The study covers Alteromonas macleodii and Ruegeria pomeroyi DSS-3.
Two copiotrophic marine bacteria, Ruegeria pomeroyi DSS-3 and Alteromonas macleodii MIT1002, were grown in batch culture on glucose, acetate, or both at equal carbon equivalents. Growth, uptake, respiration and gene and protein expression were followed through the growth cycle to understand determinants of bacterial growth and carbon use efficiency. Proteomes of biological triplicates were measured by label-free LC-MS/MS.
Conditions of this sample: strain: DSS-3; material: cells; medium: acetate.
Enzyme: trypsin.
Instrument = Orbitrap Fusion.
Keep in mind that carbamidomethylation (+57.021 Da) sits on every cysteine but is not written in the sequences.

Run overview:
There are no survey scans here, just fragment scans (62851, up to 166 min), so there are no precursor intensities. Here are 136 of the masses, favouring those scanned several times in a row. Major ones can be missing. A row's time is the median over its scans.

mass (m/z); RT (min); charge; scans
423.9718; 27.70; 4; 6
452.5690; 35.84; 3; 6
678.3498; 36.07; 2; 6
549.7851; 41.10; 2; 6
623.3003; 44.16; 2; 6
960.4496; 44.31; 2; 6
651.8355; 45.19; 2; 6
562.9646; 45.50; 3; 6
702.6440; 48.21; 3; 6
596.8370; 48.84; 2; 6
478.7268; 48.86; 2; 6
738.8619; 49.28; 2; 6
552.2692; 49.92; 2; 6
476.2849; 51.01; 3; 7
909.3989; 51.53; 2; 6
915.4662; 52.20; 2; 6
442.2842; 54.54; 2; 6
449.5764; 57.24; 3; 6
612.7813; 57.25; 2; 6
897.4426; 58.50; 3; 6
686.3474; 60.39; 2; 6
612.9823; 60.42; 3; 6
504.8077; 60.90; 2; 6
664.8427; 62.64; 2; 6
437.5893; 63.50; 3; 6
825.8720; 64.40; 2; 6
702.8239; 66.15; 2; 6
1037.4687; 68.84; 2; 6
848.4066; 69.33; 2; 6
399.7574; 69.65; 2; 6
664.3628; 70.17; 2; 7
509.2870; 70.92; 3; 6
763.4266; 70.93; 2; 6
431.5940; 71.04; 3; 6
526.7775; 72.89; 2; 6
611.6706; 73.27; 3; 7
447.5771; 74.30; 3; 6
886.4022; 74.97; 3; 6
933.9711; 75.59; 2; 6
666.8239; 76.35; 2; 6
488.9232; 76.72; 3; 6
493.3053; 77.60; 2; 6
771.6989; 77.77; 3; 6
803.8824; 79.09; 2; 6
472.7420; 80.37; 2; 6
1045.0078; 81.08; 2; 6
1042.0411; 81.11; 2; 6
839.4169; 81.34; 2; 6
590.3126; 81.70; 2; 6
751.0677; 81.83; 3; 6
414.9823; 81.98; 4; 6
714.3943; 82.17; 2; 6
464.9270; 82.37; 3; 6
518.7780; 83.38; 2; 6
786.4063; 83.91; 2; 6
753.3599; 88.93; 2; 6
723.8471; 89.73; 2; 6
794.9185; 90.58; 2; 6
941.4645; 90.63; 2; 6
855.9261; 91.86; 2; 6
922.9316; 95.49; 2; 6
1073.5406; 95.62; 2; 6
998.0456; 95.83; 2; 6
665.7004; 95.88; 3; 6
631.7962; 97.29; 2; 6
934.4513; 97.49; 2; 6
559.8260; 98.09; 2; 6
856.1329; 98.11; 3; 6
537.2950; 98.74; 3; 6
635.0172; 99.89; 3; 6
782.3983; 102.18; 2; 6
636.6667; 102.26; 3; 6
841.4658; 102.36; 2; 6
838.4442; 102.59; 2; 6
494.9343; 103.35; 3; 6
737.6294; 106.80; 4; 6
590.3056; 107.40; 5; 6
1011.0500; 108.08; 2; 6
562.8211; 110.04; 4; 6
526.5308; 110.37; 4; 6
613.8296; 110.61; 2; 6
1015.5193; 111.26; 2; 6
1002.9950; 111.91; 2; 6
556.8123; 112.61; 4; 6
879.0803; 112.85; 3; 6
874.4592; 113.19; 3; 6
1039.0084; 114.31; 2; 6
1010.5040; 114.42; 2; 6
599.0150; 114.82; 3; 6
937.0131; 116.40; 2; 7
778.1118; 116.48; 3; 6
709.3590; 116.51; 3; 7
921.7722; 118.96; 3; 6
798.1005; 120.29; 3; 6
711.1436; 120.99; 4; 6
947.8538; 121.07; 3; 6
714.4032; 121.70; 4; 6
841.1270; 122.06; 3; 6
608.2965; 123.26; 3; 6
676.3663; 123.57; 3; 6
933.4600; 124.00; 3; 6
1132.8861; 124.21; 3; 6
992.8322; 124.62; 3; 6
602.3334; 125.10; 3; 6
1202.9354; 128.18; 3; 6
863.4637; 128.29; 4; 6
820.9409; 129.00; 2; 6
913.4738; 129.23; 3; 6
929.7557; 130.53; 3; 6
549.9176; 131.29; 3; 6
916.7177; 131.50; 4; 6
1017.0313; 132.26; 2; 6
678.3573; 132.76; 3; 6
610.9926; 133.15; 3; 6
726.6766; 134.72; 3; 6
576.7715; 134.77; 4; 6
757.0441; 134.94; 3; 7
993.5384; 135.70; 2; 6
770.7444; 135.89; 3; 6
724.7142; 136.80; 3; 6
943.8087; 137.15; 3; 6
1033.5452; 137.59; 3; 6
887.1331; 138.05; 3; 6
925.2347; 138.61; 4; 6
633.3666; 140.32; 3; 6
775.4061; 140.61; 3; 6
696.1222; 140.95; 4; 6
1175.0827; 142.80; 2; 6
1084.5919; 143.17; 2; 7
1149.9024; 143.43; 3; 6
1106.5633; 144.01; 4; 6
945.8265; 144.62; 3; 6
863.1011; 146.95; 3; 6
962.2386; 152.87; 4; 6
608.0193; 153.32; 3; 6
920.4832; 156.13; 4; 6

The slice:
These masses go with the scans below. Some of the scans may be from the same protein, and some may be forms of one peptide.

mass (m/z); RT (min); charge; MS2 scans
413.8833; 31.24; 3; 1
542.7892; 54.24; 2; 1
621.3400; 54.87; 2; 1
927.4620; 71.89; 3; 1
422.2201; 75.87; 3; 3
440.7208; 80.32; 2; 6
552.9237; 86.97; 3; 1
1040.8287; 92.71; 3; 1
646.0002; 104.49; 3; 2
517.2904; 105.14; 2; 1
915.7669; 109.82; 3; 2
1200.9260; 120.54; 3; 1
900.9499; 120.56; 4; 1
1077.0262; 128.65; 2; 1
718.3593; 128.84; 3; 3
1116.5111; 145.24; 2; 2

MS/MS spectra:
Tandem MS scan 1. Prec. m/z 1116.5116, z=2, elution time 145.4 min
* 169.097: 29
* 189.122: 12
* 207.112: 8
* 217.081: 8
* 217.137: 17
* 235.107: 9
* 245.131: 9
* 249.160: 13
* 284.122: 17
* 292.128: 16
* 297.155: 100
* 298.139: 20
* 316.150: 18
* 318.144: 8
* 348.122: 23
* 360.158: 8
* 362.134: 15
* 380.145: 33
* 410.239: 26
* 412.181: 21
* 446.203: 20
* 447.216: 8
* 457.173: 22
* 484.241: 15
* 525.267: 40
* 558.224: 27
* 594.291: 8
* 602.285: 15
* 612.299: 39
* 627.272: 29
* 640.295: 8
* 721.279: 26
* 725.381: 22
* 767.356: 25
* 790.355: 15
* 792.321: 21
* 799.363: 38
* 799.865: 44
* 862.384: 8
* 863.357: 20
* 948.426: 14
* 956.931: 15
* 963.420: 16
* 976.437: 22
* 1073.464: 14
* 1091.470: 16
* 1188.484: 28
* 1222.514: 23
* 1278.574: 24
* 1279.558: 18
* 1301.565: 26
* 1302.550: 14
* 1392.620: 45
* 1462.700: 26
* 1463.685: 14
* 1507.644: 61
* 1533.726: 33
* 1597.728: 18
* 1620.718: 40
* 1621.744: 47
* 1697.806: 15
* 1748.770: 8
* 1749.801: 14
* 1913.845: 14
Interpreted peaks: none
Match: unassigned

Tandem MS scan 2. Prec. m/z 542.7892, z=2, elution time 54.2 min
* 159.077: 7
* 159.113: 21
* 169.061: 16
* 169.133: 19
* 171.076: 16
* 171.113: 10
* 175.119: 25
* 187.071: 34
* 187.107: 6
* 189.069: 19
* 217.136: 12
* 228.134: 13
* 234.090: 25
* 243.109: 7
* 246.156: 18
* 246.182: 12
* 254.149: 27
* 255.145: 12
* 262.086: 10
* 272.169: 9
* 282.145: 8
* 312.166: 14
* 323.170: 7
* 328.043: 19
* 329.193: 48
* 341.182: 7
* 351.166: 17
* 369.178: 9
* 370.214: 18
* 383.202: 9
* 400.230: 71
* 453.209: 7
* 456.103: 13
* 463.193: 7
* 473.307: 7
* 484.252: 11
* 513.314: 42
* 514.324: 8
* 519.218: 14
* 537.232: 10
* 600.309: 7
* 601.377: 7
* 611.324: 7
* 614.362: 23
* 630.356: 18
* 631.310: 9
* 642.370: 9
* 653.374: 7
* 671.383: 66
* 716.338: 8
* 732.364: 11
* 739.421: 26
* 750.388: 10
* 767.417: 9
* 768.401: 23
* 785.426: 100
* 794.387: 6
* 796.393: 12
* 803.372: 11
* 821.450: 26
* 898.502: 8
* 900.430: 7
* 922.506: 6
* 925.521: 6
Interpreted peaks: y1 = 175.119; y2 = 272.169; y3 = 329.193; y4 = 400.230; y5 = 513.314; y6 = 614.362; y7 = 671.383; y8 = 785.426; y9 = 898.502; b2 = 187.071; y2-NH3 = 255.145; y3-NH3 = 312.166; y4-NH3 = 383.202; y7-H2O = 653.374; y8-H2O = 767.417; y8-NH3 = 768.401; b2-H2O = 169.061; b3-H2O = 282.145; b5-H2O = 453.209; a2 = 159.077; GI internal = 171.113; IN internal = 228.134
Match: EGINGTIAGPR
Certainty: firm, 99%
Protein: tRNA uridine(34) hydroxylase (trhO, Q5LWN8)
Further peaks fit a co-eluting peptide: SVPSMTPPDR/2 at m/z 543.77, with b2 = 187.107; y4 = 484.252; y6 = 716.338; y7 = 803.372; y8 = 900.430

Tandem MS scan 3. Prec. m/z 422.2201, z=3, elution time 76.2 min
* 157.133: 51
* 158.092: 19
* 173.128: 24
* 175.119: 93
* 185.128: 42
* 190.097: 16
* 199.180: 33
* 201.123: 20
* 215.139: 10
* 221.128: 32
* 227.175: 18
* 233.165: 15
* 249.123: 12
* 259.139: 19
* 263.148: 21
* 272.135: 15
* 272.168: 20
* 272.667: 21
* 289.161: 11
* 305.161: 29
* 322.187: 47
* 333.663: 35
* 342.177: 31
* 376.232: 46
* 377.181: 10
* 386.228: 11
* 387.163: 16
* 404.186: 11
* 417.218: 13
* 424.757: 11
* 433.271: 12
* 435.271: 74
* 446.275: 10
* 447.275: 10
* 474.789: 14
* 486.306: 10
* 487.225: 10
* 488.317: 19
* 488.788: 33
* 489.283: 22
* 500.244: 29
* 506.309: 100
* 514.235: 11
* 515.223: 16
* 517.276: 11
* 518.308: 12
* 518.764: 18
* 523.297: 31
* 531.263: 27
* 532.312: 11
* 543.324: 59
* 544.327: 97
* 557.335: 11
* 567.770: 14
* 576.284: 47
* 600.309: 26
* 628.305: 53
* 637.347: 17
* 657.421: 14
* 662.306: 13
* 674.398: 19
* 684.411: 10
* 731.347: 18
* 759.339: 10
Interpreted peaks: y1 = 175.119; y2 = 322.187; y3 = 435.271; y4 = 506.309; y5 = 637.347; y9²⁺ = 576.284; b4 = 500.244; b5 = 628.305; b6 = 759.339; y1-NH3 = 158.092; y2-NH3 = 305.161; y4-NH3 = 489.283; y9-NH3²⁺ = 567.770; a2 = 201.123; a5 = 600.309; a6 = 731.347; DRD internal = 387.163; DRDQ internal = 515.223
Match: LDRDQMALFR
Certainty: firm, 99%
Protein: Cell division ATP-binding protein FtsE (ftsE, Q5LXB5)

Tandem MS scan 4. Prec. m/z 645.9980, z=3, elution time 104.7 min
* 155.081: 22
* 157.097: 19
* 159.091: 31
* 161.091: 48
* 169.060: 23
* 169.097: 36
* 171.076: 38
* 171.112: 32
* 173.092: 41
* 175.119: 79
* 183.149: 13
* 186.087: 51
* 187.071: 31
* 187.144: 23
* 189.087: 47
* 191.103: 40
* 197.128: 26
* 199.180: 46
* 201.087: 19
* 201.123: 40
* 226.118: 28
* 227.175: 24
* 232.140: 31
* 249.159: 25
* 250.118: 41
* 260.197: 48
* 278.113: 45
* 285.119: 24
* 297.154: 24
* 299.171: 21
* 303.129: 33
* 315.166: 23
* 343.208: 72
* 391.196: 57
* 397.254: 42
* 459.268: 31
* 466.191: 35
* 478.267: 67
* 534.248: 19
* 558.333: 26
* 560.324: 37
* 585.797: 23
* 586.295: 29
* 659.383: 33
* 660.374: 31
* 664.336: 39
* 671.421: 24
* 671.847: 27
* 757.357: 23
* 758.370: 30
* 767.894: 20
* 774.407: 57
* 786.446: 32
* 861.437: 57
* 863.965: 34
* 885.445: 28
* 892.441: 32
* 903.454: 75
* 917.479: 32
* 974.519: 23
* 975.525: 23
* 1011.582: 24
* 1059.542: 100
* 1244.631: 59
Interpreted peaks: y2 = 260.197; y3 = 397.254; y4 = 560.324; y5 = 659.383; y6 = 774.407; y7 = 903.454; y9 = 1059.542; y11 = 1244.631; b2 = 189.087; b3 = 303.129; b4 = 466.191; y7-H2O = 885.445; y10-NH3²⁺ = 585.797; b2-H2O = 171.076; b3-H2O = 285.119; a2 = 161.091; LGQ internal = 299.171; NYL internal = 391.196; y10-NH3²⁺+i = 586.295
Match: STNYLLGQGVEDVYHLK
Certainty: firm, 99%
Protein: tRNA uridine(34) hydroxylase (trhO, Q5LWN8)

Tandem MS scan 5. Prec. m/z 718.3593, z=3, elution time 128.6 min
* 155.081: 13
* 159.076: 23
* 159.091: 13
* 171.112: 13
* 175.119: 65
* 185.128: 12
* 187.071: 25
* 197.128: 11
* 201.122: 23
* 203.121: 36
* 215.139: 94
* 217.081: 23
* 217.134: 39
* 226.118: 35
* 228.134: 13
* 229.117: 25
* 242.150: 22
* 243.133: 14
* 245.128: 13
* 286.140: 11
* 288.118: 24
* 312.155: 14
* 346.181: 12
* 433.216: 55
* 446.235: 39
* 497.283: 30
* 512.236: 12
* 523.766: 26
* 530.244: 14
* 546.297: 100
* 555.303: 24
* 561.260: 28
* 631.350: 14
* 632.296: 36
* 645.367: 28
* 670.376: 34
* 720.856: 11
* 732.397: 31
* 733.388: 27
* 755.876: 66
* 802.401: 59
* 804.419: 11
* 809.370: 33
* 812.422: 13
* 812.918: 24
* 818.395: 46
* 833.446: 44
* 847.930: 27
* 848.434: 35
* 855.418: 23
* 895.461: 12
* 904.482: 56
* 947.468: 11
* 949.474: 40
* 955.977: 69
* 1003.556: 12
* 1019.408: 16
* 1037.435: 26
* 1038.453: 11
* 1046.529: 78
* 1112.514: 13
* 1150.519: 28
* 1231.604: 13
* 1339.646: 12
Interpreted peaks: y1 = 175.119; y4 = 446.235; y5 = 561.260; y6 = 632.296; y8 = 802.401; y9 = 949.474; y10 = 1046.529; y10²⁺ = 523.766; y12 = 1231.604; b8 = 809.370; a2 = 203.121; GLA internal = 242.150
Match: MVGSGMFVINAPFGLADEAAR
Certainty: good, 90%
Protein: Ribosomal RNA large subunit methyltransferase J (rlmJ, Q5LWC1)

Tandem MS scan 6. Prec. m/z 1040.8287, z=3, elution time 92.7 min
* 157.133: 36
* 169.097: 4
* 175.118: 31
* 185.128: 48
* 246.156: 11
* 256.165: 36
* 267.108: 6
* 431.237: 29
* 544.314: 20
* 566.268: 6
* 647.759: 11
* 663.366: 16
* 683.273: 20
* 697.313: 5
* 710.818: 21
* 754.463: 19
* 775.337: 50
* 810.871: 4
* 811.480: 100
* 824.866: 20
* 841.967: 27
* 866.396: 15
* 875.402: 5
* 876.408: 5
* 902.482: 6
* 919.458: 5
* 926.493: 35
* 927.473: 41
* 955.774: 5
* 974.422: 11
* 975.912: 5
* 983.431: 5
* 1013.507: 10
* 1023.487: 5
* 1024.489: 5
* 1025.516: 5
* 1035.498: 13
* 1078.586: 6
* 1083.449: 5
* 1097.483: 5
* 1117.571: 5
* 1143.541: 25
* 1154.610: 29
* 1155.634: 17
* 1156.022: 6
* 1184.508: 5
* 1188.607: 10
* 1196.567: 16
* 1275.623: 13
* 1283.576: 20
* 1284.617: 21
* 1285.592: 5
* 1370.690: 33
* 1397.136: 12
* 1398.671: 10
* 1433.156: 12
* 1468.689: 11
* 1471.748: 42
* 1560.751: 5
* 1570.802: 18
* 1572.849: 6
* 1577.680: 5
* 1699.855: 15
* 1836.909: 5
Interpreted peaks: none
Match: unknown

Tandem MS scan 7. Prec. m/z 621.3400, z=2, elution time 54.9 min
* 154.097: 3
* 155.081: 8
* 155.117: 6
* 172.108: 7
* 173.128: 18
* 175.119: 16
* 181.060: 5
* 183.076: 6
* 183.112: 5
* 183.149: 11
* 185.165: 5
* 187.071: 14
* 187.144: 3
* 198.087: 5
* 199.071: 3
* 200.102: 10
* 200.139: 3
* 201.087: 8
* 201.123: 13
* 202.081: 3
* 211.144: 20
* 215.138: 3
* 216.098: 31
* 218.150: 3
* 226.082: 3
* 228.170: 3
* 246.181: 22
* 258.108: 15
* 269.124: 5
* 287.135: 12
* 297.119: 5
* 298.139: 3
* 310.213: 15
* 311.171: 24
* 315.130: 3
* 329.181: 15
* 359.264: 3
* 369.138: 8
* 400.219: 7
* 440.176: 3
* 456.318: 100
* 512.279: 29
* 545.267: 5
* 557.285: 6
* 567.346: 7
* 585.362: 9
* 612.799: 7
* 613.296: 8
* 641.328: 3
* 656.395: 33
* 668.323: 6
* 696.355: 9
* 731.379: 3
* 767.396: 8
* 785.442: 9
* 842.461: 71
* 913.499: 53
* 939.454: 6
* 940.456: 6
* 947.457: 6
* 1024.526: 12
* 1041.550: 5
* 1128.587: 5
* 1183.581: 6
Interpreted peaks: y2 = 246.181; y3 = 359.264; y4 = 456.318; y5 = 585.362; y6 = 656.395; y7 = 785.442; y8 = 842.461; y9 = 913.499; y10 = 1041.550; y11 = 1128.587; b2 = 201.123; b3 = 329.181; b4 = 400.219; y2-H2O = 228.170; y5-H2O = 567.346; y10-NH3 = 1024.526; y10-H2O²⁺ = 512.279; b2-H2O = 183.112; b3-H2O = 311.171; a2 = 173.128; QA-CO internal = 172.108; EA-H2O internal = 183.076; PL-CO internal = 183.149; GE internal = 187.071; SQ-H2O internal = 198.087; QA internal = 200.102; EA internal = 201.087; PL internal = 211.144; SQ internal = 216.098; AGE internal = 258.108; SQA-H2O internal = 269.124; SQA internal = 287.135; AEP internal = 298.139; PLV internal = 310.213
Match: LSQAGEAEPLVK
Certainty: firm, 99%
Protein: Site-specific recombinase, phage integrase family (SPO1218, Q5LU40)

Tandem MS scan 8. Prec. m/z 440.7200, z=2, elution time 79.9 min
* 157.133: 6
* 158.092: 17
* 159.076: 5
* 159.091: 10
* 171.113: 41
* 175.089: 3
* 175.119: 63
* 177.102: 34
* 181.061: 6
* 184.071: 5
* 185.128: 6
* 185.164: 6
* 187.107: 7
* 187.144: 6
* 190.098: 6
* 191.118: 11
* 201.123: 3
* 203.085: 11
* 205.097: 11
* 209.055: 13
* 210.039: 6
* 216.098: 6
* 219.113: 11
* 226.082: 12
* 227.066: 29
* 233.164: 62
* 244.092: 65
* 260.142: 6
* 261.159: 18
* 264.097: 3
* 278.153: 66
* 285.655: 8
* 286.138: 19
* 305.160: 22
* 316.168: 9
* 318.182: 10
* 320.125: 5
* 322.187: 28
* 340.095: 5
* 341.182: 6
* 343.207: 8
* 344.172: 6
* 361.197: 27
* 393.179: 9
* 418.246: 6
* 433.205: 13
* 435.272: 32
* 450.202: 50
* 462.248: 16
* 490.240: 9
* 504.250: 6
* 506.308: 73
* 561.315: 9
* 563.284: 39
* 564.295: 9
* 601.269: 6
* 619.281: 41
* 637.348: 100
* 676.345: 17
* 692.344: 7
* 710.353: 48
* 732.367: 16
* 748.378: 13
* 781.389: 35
Relative to scan 3, this peptide measures about 384.21 Da lighter. Shared peaks include that scan's y1, y2, y3, y4 and y5. Moved by the same mass: scan 3's b5 to 244.092 (b2 here).
Interpreted peaks: y1 = 175.119; y2 = 322.187; y3 = 435.272; y4 = 506.308; y5 = 637.348; b2 = 244.092; y1-NH3 = 158.092; y2-NH3 = 305.160; y3-NH3 = 418.246; y6-NH3 = 748.378; b2-H2O = 226.082; b2-NH3 = 227.066; a2 = 216.098; MAL internal = 316.168
Match: DQMALFR
Certainty: firm, 99%
Protein: Cell division ATP-binding protein FtsE (ftsE, Q5LXB5)
Further peaks fit a co-eluting peptide: VAFLGDMK/2 at m/z 440.73, with b2 = 171.113; y2 = 278.153; b3 = 318.182; y3 = 393.179; y4 = 450.202; y5 = 563.284; y6 = 710.353; y7 = 781.389

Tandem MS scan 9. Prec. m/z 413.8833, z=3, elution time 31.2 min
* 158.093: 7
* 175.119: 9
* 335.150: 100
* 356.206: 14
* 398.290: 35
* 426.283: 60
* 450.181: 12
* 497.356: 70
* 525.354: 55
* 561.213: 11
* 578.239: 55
Interpreted peaks: y1 = 175.119; y2 = 335.150; y3 = 450.181; y4 = 578.239; b4 = 426.283; b5 = 525.354; y1-NH3 = 158.093; y4-NH3 = 561.213; a4 = 398.290; a5 = 497.356
Match: RIGVVHQDCR
Certainty: firm, 99%
Protein: Cell division ATP-binding protein FtsE (ftsE, Q5LXB5)

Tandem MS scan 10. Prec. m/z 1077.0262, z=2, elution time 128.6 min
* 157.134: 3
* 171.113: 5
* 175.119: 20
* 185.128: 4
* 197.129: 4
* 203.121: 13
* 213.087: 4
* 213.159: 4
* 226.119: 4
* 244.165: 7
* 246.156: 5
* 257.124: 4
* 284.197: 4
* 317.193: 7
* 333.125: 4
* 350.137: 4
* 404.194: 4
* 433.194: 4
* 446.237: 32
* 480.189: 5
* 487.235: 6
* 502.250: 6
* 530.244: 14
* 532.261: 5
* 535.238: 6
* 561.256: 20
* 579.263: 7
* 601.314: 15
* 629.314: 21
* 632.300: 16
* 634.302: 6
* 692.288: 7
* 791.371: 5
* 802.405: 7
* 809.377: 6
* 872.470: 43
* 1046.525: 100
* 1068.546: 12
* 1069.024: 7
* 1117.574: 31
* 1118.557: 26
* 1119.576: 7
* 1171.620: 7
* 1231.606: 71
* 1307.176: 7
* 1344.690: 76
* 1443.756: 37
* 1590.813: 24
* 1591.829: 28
The same neutral mass as scan 5, in a different charge state and at about the same time. Shared peaks include scan 5's y1, y4, y5, y6, y8, y10 and y12.
Interpreted peaks: y1 = 175.119; y2 = 246.156; y3 = 317.193; y4 = 446.237; y5 = 561.256; y6 = 632.300; y8 = 802.405; y10 = 1046.525; y12 = 1231.606; y13 = 1344.690; y14 = 1443.756; y15 = 1590.813; b7-H2O = 692.288; a2 = 203.121; LA-CO internal = 157.134; GL internal = 171.113; LA internal = 185.128; VI internal = 213.159; GSGM internal = 333.125; y15+i = 1591.829
Match: MVGSGMFVINAPFGLADEAAR
Certainty: firm, 99%
Protein: Ribosomal RNA large subunit methyltransferase J (rlmJ, Q5LWC1)

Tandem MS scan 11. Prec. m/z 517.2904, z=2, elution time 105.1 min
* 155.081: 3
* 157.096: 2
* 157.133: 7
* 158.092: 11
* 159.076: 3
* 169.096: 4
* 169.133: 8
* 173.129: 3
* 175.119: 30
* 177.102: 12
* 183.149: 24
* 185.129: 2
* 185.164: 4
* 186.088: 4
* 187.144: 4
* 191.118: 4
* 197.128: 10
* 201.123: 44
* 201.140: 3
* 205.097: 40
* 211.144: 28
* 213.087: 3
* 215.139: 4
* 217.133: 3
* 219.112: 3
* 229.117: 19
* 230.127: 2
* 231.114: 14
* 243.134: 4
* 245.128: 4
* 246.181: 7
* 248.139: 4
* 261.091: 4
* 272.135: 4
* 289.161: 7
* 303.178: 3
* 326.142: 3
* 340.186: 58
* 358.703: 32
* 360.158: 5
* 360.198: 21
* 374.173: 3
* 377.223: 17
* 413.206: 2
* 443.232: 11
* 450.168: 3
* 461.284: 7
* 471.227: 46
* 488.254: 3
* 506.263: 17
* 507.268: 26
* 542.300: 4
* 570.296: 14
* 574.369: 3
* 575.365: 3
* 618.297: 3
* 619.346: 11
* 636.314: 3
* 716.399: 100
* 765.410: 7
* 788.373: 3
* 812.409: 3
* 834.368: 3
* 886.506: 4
Interpreted peaks: y2 = 246.181; y3 = 377.223; y4 = 506.263; y5 = 619.346; y6 = 716.399; y6²⁺ = 358.703; y8 = 886.506; b2 = 205.097; y3-NH3 = 360.198; y4-H2O = 488.254; a2 = 177.102; PLE internal = 340.186; EMV internal = 360.158; LEM internal = 374.173; PLEM internal = 471.227; PLEMV internal = 570.296
Match: FGIPLEMVK
Certainty: firm, 99%
Protein: Aldehyde oxidoreductase molybdenum-binding subunit PaoC (xdhB, Q5LVP7)

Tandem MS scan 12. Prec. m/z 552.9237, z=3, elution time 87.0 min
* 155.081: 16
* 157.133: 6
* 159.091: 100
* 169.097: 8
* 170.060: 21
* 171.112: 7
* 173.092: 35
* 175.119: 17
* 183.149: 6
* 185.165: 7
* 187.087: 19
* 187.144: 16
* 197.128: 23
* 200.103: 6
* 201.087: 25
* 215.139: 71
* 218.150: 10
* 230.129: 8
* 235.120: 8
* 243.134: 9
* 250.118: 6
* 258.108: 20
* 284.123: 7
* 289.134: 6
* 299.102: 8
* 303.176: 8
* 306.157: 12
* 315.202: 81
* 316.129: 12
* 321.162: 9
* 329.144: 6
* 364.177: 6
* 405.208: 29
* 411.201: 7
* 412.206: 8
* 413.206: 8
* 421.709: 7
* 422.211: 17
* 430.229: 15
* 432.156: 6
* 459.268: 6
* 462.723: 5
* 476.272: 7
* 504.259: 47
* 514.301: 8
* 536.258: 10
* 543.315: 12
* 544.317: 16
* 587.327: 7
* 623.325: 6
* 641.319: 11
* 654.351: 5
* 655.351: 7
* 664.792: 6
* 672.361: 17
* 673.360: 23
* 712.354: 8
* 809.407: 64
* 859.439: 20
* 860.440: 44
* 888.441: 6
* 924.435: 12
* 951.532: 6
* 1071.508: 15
Interpreted peaks: y1 = 175.119; y4 = 504.259; y5 = 641.319; y5²⁺ = 321.162; y6 = 712.354; y7 = 809.407; y7²⁺ = 405.208; y8 = 924.435; y8²⁺ = 462.723; y9 = 1071.508; y9²⁺ = 536.258; b2 = 201.087; b3 = 258.108; b4 = 329.144; a2 = 173.092; GAA internal = 200.103; DPA internal = 284.123; PAH internal = 306.157; immonium W = 159.091
Match: AEGAAWFDPAHPMTR
Certainty: firm, 99%
Protein: Ribosomal RNA large subunit methyltransferase J (rlmJ, Q5LWC1)

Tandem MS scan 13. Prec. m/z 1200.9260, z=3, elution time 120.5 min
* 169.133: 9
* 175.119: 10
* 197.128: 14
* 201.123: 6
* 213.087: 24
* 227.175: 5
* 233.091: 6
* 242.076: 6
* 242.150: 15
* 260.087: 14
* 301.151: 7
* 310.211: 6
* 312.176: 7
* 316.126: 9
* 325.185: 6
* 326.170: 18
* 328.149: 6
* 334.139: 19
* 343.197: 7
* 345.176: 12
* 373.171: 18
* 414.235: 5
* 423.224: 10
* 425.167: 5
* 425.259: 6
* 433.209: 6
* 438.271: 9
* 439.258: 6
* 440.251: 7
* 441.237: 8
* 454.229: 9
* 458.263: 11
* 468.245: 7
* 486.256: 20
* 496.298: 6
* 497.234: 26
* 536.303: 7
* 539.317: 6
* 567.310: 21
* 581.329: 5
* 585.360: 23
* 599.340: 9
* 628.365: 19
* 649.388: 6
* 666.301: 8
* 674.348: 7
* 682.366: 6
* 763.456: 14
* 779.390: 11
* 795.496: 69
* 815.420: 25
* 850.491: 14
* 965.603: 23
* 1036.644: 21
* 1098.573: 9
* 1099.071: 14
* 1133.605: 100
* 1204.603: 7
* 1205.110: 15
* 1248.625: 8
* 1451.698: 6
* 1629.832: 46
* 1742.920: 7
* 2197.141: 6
Interpreted peaks: y1 = 175.119; y2 = 312.176; y3 = 425.259; y4 = 496.298; y7 = 763.456; y8 = 850.491; y11 = 1133.605; y11²⁺ = 567.310; y12 = 1248.625; y17 = 1629.832; y17²⁺ = 815.420; y18 = 1742.920; y22²⁺ = 1098.573; y24²⁺ = 1204.603; b3 = 260.087; b4 = 373.171; b5 = 486.256; b6 = 599.340; b3-H2O = 242.076; b5-H2O = 468.245; b6-H2O = 581.329; a4 = 345.176; a5 = 458.263; PV-CO internal = 169.133; PV internal = 197.128; DP internal = 213.087; LL internal = 227.175; LQ internal = 242.150; LPGG internal = 325.185; PDL internal = 326.170; DPDP internal = 425.167; PDLQ internal = 454.229; PGGGID internal = 497.234; y22²⁺+i = 1099.071; y24²⁺+i = 1205.110
Match: GSDLLLTSQYDPDPDLQLPGGGIDPGESPVAALHR
Certainty: good, 90%
Protein: Hydrolase, NUDIX family (SPO0023, Q5LWH8)

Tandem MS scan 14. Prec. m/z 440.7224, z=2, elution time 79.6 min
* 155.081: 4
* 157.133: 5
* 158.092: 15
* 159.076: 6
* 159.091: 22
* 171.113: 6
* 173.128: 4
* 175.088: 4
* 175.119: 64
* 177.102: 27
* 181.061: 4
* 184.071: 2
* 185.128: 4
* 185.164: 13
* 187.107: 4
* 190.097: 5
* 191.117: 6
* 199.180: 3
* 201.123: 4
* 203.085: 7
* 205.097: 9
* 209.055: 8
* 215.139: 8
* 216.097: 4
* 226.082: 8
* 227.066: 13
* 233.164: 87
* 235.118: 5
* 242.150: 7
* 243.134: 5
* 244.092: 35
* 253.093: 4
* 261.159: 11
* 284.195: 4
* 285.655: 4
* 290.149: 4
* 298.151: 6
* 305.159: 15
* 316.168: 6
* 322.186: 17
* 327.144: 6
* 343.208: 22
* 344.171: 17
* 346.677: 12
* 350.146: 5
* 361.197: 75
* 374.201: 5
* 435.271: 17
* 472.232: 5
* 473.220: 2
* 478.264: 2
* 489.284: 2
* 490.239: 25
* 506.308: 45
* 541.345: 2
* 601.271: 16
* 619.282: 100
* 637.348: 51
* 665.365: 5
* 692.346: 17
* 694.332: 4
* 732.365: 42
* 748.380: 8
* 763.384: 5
The same precursor as scan 8 and at about the same time. Shared peaks include scan 8's b2, y1, y2, y3, y4 and y5.
Interpreted peaks: y1 = 175.119; y2 = 322.186; y3 = 435.271; y4 = 506.308; y5 = 637.348; b2 = 244.092; y1-NH3 = 158.092; y2-NH3 = 305.159; y4-NH3 = 489.284; y6-NH3 = 748.380; b2-H2O = 226.082; b2-NH3 = 227.066; a2 = 216.097; MAL internal = 316.168
Match: DQMALFR
Certainty: firm, 99%
Protein: Cell division ATP-binding protein FtsE (ftsE, Q5LXB5)

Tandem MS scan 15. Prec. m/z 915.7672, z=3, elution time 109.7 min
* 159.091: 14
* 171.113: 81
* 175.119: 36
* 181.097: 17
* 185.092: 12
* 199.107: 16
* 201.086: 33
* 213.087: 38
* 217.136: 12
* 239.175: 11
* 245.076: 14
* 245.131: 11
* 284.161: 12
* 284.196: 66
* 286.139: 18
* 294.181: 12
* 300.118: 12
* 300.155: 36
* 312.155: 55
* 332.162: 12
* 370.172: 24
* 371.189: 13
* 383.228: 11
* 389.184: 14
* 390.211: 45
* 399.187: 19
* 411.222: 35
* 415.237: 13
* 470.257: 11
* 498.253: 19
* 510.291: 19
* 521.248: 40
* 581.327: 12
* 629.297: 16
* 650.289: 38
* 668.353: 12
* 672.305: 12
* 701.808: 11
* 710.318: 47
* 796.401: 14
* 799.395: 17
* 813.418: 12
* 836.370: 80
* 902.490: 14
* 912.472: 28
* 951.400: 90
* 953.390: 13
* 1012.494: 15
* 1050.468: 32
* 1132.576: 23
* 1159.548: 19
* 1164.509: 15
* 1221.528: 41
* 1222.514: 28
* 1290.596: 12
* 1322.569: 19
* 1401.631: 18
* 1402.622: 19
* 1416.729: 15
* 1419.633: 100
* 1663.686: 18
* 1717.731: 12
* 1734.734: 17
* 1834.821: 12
Interpreted peaks: y1 = 175.119; y3 = 390.211; y4 = 521.248; y5 = 650.289; y6 = 836.370; y7 = 951.400; y8 = 1050.468; y9 = 1164.509; y10 = 1221.528; y11 = 1322.569; y12 = 1419.633; y12²⁺ = 710.318; y14 = 1663.686; y15 = 1734.734; b2 = 171.113; b3 = 284.196; b4 = 415.237; b8 = 813.418; b9 = 912.472; y12-H2O = 1401.631; y12-NH3 = 1402.622; y12-NH3²⁺ = 701.808; y15-NH3 = 1717.731; PT-H2O internal = 181.097; SP internal = 185.092; PT internal = 199.107; PD internal = 213.087; IM-CO internal = 217.136; DE internal = 245.076; IM internal = 245.131; VAD internal = 286.139; SPD internal = 300.118; PDV internal = 312.155; IMS internal = 332.162; PTGN internal = 370.172; SPDV internal = 399.187; PDVV internal = 411.222; PDVVV internal = 510.291; PDVVVA internal = 581.327; immonium W = 159.091
Match: AVIMSPDVVVADEPTGNVDWEMSQR
Certainty: firm, 99%
Protein: Cell division ATP-binding protein FtsE (ftsE, Q5LXB5)
Further peaks fit a co-eluting peptide: AEVIGNLTEGQTVDGVVK/2 at m/z 914.98, with b2 = 201.086; b3 = 300.155; b5 = 470.257; y9 = 902.490; y11 = 1132.576; y14 = 1416.729

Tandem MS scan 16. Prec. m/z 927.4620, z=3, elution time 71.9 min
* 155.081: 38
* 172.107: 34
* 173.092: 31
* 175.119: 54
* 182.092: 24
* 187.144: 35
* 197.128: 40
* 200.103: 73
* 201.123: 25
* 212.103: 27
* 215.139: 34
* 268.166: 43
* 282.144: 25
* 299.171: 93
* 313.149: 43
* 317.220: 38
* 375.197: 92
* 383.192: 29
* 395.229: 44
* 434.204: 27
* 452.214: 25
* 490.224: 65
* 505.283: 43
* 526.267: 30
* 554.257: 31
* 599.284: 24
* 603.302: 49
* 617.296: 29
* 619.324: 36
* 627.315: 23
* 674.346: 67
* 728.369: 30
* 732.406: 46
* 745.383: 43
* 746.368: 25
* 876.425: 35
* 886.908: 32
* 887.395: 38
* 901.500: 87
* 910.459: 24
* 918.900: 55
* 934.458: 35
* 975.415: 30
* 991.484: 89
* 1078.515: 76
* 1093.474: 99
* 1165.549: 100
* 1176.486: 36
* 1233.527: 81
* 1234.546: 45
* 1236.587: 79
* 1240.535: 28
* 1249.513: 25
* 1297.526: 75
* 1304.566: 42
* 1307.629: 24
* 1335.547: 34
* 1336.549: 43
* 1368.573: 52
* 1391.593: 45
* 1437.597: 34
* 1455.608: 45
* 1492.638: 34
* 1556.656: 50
Interpreted peaks: y3 = 317.220; y5 = 505.283; y6 = 619.324; y7 = 732.406; y9 = 934.458; y10 = 991.484; y11 = 1078.515; y12 = 1165.549; y13 = 1236.587; y14 = 1307.629; b2 = 215.139; b6 = 603.302; b7 = 674.346; b9 = 901.500; b2-H2O = 197.128; b3-H2O = 268.166; b15-NH3²⁺ = 728.369; a2 = 187.144; PNT internal = 313.149
Match: ITATDTAKVPNTSATAASSGSDLNGMAVK picked at isotope +1
Certainty: good, 90%
Other possibilities: ITATDTAKVPN(deam)TSATAASSGSDLNGMAVK - speculative, 10%
Either deamidation, or the instrument picked a heavier isotope.
Protein: Aldehyde oxidoreductase molybdenum-binding subunit PaoC (xdhB, Q5LVP7)

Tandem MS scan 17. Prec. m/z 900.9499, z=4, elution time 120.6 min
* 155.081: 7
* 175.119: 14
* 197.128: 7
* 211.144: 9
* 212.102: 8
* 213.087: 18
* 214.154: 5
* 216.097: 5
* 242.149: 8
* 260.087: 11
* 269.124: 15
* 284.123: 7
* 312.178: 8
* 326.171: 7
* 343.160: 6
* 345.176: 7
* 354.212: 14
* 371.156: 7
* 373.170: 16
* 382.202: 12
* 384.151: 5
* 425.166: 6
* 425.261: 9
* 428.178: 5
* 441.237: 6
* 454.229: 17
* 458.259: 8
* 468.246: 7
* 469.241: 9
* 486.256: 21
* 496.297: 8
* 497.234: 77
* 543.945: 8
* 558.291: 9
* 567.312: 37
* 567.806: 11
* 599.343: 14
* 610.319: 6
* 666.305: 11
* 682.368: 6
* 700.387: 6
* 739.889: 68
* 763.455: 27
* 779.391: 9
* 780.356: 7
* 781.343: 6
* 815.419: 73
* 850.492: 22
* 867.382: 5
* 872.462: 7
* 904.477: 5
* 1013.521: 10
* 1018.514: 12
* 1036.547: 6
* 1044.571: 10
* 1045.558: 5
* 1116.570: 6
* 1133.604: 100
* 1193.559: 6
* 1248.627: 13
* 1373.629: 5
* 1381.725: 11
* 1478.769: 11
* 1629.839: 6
The same neutral mass as scan 13, at another charge and at about the same time. Recurring here: scan 13's y4, y7, y8, y11, y11²⁺, y12, y17 and y17²⁺.
Interpreted peaks: y1 = 175.119; y2 = 312.178; y3 = 425.261; y4 = 496.297; y7 = 763.455; y8 = 850.492; y10 = 1036.547; y11 = 1133.604; y11²⁺ = 567.312; y12 = 1248.627; y17 = 1629.839; y17²⁺ = 815.419; y17³⁺ = 543.945; b3 = 260.087; b4 = 373.170; b5 = 486.256; b6 = 599.343; b7 = 700.387; b11 = 1193.559; y11-NH3 = 1116.570; y11-H2O²⁺ = 558.291; b5-H2O = 468.246; b7-H2O = 682.368; a4 = 345.176; a5 = 458.259; PG internal = 155.081; PV internal = 197.128; LP internal = 211.144; PGG internal = 212.102; DP internal = 213.087; LQ-CO internal = 214.154; SQ internal = 216.097; LQ internal = 242.149; PGGG internal = 269.124; PGE internal = 284.123; PDL internal = 326.171; GGID internal = 343.160; PGES internal = 371.156; DPDP internal = 425.166; PDLQ internal = 454.229; PGGGID internal = 497.234; PDPDLQ internal = 666.305
Match: GSDLLLTSQYDPDPDLQLPGGGIDPGESPVAALHR
Certainty: good, 90%
Protein: Hydrolase, NUDIX family (SPO0023, Q5LWH8)

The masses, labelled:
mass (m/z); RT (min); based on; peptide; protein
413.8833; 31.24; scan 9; RIGVVHQDCR; ftsE
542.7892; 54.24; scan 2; EGINGTIAGPR; trhO
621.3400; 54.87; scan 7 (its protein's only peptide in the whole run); LSQAGEAEPLVK; Site-specific recombinase, phage integrase family (Q5LU40) (rests on one peptide)
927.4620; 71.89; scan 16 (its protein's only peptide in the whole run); ITATDTAKVPNTSATAASSGSDLNGMAVK picked at isotope +1; xdhB (rests on one peptide)
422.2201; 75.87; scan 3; LDRDQMALFR; ftsE
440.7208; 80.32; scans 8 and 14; DQMALFR; ftsE
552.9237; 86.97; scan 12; AEGAAWFDPAHPMTR; rlmJ
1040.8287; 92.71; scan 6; unassigned; -
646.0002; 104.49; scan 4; STNYLLGQGVEDVYHLK; trhO
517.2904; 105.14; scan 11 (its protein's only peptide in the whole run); FGIPLEMVK; xdhB (rests on one peptide)
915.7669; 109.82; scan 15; AVIMSPDVVVADEPTGNVDWEMSQR; ftsE
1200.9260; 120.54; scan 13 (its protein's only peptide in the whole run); GSDLLLTSQYDPDPDLQLPGGGIDPGESPVAALHR; Hydrolase, NUDIX family (Q5LWH8) (rests on one peptide)
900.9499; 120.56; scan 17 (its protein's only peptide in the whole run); GSDLLLTSQYDPDPDLQLPGGGIDPGESPVAALHR; Hydrolase, NUDIX family (Q5LWH8) (rests on one peptide)
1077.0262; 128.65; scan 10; MVGSGMFVINAPFGLADEAAR; rlmJ
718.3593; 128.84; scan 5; MVGSGMFVINAPFGLADEAAR; rlmJ
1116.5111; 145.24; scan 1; unassigned; -

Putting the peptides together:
- Scans 2 and 4: 2 peptides of tRNA uridine(34) hydroxylase (trhO, Q5LWN8). These scans cover residues 41-51 and 184-200 of its 301 residues.
- Scans 3, 8, 9, 14 and 15: 4 peptides of Cell division ATP-binding protein FtsE (ftsE, Q5LXB5). These scans cover residues 86-95, 97-106 and 168-192 of its 243 residues.
- Scans 5, 10 and 12: 2 peptides of Ribosomal RNA large subunit methyltransferase J (rlmJ, Q5LWC1). These scans cover residues 68-82 and 233-253 of its 261 residues.
- Scans 11 and 16: 2 peptides of Aldehyde oxidoreductase molybdenum-binding subunit PaoC (xdhB, Q5LVP7). These scans cover residues 503-540 of its 776 residues.